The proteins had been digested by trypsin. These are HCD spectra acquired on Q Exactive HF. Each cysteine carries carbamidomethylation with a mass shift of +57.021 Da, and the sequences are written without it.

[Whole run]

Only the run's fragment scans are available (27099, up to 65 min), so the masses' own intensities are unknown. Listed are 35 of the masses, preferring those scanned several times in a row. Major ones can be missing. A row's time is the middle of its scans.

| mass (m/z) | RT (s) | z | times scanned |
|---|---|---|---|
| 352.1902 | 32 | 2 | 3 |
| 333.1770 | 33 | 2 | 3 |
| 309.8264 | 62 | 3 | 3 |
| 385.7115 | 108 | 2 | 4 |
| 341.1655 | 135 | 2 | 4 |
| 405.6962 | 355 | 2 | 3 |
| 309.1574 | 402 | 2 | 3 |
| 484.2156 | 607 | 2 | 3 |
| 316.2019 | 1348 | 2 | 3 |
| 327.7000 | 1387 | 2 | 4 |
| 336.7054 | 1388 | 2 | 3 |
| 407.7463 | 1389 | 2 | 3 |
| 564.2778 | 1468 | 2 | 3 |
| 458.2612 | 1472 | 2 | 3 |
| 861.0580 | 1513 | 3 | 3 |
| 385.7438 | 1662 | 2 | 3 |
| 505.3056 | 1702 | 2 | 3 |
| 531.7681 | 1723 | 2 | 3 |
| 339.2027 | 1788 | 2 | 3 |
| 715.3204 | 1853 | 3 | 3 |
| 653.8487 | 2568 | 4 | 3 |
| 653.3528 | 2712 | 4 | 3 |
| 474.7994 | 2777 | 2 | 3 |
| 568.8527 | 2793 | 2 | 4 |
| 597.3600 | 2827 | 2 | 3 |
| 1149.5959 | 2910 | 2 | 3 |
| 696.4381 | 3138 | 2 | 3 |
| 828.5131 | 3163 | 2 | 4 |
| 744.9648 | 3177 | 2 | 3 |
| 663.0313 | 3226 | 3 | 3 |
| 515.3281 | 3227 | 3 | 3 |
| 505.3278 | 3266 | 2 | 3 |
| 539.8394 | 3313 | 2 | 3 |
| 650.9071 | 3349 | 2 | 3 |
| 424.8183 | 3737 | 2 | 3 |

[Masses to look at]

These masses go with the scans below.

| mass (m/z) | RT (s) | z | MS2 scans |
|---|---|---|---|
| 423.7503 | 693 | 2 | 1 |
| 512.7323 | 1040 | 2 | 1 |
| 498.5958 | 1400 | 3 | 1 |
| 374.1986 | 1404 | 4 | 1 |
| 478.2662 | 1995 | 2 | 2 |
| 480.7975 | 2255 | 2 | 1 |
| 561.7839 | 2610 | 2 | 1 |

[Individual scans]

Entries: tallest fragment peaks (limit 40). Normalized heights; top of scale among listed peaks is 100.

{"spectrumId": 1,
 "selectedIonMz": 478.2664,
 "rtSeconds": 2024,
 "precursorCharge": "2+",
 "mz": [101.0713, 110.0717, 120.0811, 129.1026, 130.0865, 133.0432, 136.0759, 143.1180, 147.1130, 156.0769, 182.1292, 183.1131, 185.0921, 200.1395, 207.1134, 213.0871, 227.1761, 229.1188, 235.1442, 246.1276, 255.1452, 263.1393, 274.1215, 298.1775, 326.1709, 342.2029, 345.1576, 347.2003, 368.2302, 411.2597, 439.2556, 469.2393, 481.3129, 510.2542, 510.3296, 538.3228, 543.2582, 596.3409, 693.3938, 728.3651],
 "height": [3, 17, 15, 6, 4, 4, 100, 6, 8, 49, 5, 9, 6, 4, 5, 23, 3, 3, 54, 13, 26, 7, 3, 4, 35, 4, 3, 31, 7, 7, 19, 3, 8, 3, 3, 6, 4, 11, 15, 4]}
What it could be:
1) VYPDIIVH (prob. 99%)
Peak annotations:
mz,ion
110.0717,imm(H)
136.0759,imm(Y)
156.0769,y1
185.0921,internal PD-CO
213.0871,internal PD
227.1761,internal II
229.1188,internal DI
235.1442,a2
255.1452,y2
263.1393,b2
326.1709,internal PDI
342.2029,internal DII
347.2003,y6^2
368.2302,y3
439.2556,internal PDII
481.3129,y4
538.3228,internal PDIIV
596.3409,y5
693.3938,y6

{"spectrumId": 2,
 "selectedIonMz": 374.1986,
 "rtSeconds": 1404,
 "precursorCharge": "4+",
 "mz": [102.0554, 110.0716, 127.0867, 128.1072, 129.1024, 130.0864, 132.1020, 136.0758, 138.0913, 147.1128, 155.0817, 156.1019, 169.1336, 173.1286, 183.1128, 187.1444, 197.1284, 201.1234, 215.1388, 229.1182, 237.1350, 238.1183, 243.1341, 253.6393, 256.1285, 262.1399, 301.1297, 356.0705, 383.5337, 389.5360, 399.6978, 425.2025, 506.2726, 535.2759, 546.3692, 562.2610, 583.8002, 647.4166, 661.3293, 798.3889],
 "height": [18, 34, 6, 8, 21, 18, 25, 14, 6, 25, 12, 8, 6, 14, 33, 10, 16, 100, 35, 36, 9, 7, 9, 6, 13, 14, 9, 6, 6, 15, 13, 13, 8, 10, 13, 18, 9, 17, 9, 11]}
What it could be:
1) VEVPGTIHVHYDK (prob. 99%)
Peak annotations:
mz,ion
102.0554,imm(E)
110.0716,imm(H)
127.0867,internal PG-CO
129.1024,y1-H2O
130.0864,y1-NH3
136.0758,imm(Y)
147.1128,y1
155.0817,internal PG
169.1336,internal VP-CO
187.1444,internal TI-CO
197.1284,internal VP
201.1234,a2
215.1388,internal TI
229.1182,b2
237.1350,internal HV
238.1183,internal PGT-H2O
256.1285,internal PGT
262.1399,y2
301.1297,internal HY
389.5360,y10^3
399.6978,y6^2
425.2025,y3
506.2726,internal PGTIH
535.2759,y9^2
562.2610,y4
583.8002,y10^2
661.3293,y5
798.3889,y6

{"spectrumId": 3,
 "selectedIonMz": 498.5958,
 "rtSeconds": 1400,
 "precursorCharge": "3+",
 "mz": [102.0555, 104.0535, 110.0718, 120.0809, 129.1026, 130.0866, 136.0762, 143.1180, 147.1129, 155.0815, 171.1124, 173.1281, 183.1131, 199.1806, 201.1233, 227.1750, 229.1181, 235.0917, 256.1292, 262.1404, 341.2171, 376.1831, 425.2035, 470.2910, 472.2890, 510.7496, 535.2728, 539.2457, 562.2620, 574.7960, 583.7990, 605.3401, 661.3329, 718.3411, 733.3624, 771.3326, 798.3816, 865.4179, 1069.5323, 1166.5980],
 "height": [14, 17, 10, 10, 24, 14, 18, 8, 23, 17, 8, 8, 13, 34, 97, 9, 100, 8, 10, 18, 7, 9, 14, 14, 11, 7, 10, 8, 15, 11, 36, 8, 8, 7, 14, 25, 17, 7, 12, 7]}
The same neutral mass as scan 2, at another charge and at about the same time. Shared peaks include that scan's y1, y2, y3, y4, y5, y6, y9^2 and y10^2.
What it could be:
1) VEVPGTIHVHYDK (prob. 99%)
Peak annotations:
mz,ion
102.0555,imm(E)
110.0718,imm(H)
129.1026,y1-H2O
130.0866,y1-NH3
136.0762,imm(Y)
147.1129,y1
155.0815,internal PG
201.1233,a2
229.1181,b2
256.1292,internal PGT
262.1404,y2
425.2035,y3
535.2728,y9^2
562.2620,y4
574.7960,y10-H2O^2
583.7990,y10^2
605.3401,internal PGTIHV
661.3329,y5
798.3816,y6
1069.5323,y9
1166.5980,y10

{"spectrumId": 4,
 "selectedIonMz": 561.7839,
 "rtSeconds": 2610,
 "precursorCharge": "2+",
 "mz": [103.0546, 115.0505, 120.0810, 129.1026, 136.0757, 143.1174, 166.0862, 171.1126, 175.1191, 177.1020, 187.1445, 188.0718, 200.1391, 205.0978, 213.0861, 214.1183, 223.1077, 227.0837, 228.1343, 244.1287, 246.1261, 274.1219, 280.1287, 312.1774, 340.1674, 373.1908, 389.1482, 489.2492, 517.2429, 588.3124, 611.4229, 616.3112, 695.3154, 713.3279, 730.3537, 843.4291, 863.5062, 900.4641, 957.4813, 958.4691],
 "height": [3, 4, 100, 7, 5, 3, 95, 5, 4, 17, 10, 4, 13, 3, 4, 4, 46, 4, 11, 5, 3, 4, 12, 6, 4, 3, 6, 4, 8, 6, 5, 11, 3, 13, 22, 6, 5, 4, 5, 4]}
What it could be:
1) KDCLVNIGGF (prob. 99%)
Peak annotations:
mz,ion
115.0505,internal GG
120.0810,imm(F)
143.1174,internal IG-CO
166.0862,y1
171.1126,internal IG
200.1391,internal NI-CO
205.0978,y2-H2O
214.1183,internal VN
223.1077,y2
228.1343,internal NI
244.1287,b2
246.1261,internal CL-CO
274.1219,internal CL
280.1287,y3
373.1908,internal CLV
389.1482,internal DCL
489.2492,a4
517.2429,b4
588.3124,a5
616.3112,b5
713.3279,b6-NH3
730.3537,b6
900.4641,b8
957.4813,b9

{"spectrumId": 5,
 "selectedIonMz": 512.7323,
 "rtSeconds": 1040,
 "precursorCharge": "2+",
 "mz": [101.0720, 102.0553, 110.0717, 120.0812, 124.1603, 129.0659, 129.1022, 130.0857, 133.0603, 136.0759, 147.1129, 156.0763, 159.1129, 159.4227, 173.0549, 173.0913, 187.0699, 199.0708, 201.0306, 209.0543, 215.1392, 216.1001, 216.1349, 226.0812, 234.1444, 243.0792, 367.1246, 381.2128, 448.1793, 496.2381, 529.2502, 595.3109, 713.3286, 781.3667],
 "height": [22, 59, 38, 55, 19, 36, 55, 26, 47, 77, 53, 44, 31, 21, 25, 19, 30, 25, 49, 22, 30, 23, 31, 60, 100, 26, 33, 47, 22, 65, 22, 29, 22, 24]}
What it could be:
1) ENGEVDFSK (prob. 99%)
Peak annotations:
mz,ion
102.0553,a1
120.0812,imm(F)
129.1022,y1-H2O
130.0857,y1-NH3
147.1129,y1
187.0699,internal GE
216.1001,a2
216.1349,y2-H2O
226.0812,b2-H2O
234.1444,y2
381.2128,y3
496.2381,y4
595.3109,y5
781.3667,y7

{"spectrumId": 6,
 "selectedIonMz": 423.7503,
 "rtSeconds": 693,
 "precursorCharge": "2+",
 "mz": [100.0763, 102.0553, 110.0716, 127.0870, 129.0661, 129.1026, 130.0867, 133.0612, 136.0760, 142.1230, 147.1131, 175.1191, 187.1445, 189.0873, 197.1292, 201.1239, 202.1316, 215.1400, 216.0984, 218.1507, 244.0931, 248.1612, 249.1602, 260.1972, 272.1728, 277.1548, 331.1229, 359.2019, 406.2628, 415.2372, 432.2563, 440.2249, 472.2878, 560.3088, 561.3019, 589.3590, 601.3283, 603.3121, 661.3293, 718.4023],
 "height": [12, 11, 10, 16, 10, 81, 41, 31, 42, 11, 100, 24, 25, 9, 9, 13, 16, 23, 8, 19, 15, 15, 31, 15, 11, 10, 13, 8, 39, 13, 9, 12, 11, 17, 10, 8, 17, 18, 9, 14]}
What it could be:
1) KELDITK (prob. 95%)
Peak annotations:
mz,ion
102.0553,imm(E)
129.1026,y1-H2O
130.0867,y1-NH3
147.1131,y1
248.1612,y2
415.2372,precursor-NH3^2
589.3590,y5
718.4023,y6

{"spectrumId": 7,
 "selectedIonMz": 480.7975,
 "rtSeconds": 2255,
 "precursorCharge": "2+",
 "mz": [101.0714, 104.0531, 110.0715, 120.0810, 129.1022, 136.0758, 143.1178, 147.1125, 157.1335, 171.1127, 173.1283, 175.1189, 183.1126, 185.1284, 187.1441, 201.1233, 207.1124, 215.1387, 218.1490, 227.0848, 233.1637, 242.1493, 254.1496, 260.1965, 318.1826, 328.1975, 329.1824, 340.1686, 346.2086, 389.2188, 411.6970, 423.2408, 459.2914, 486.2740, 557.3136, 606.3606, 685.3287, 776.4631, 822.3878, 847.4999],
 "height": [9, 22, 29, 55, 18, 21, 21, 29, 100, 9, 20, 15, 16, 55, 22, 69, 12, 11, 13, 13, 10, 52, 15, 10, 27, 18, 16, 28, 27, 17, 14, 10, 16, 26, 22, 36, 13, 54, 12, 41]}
What it could be:
1) LAGLFIQAK (prob. 99%)
Peak annotations:
mz,ion
101.0714,imm(Q)
120.0810,imm(F)
129.1022,y1-H2O
143.1178,internal GL-CO
147.1125,y1
157.1335,a2
171.1127,internal GL
185.1284,b2
201.1233,y2-NH3
218.1490,y2
242.1493,b3
318.1826,internal GLF
328.1975,y3-H2O
329.1824,y3-NH3
346.2086,y3
389.2188,internal FIQ
459.2914,y4
606.3606,y5
776.4631,y7
847.4999,y8

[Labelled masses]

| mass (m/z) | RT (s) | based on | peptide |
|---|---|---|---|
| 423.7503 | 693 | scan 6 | KELDITK |
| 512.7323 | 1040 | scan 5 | ENGEVDFSK |
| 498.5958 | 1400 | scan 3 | VEVPGTIHVHYDK |
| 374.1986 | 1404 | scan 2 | VEVPGTIHVHYDK |
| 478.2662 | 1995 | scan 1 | VYPDIIVH |
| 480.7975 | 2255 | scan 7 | LAGLFIQAK |
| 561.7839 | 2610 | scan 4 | KDCLVNIGGF |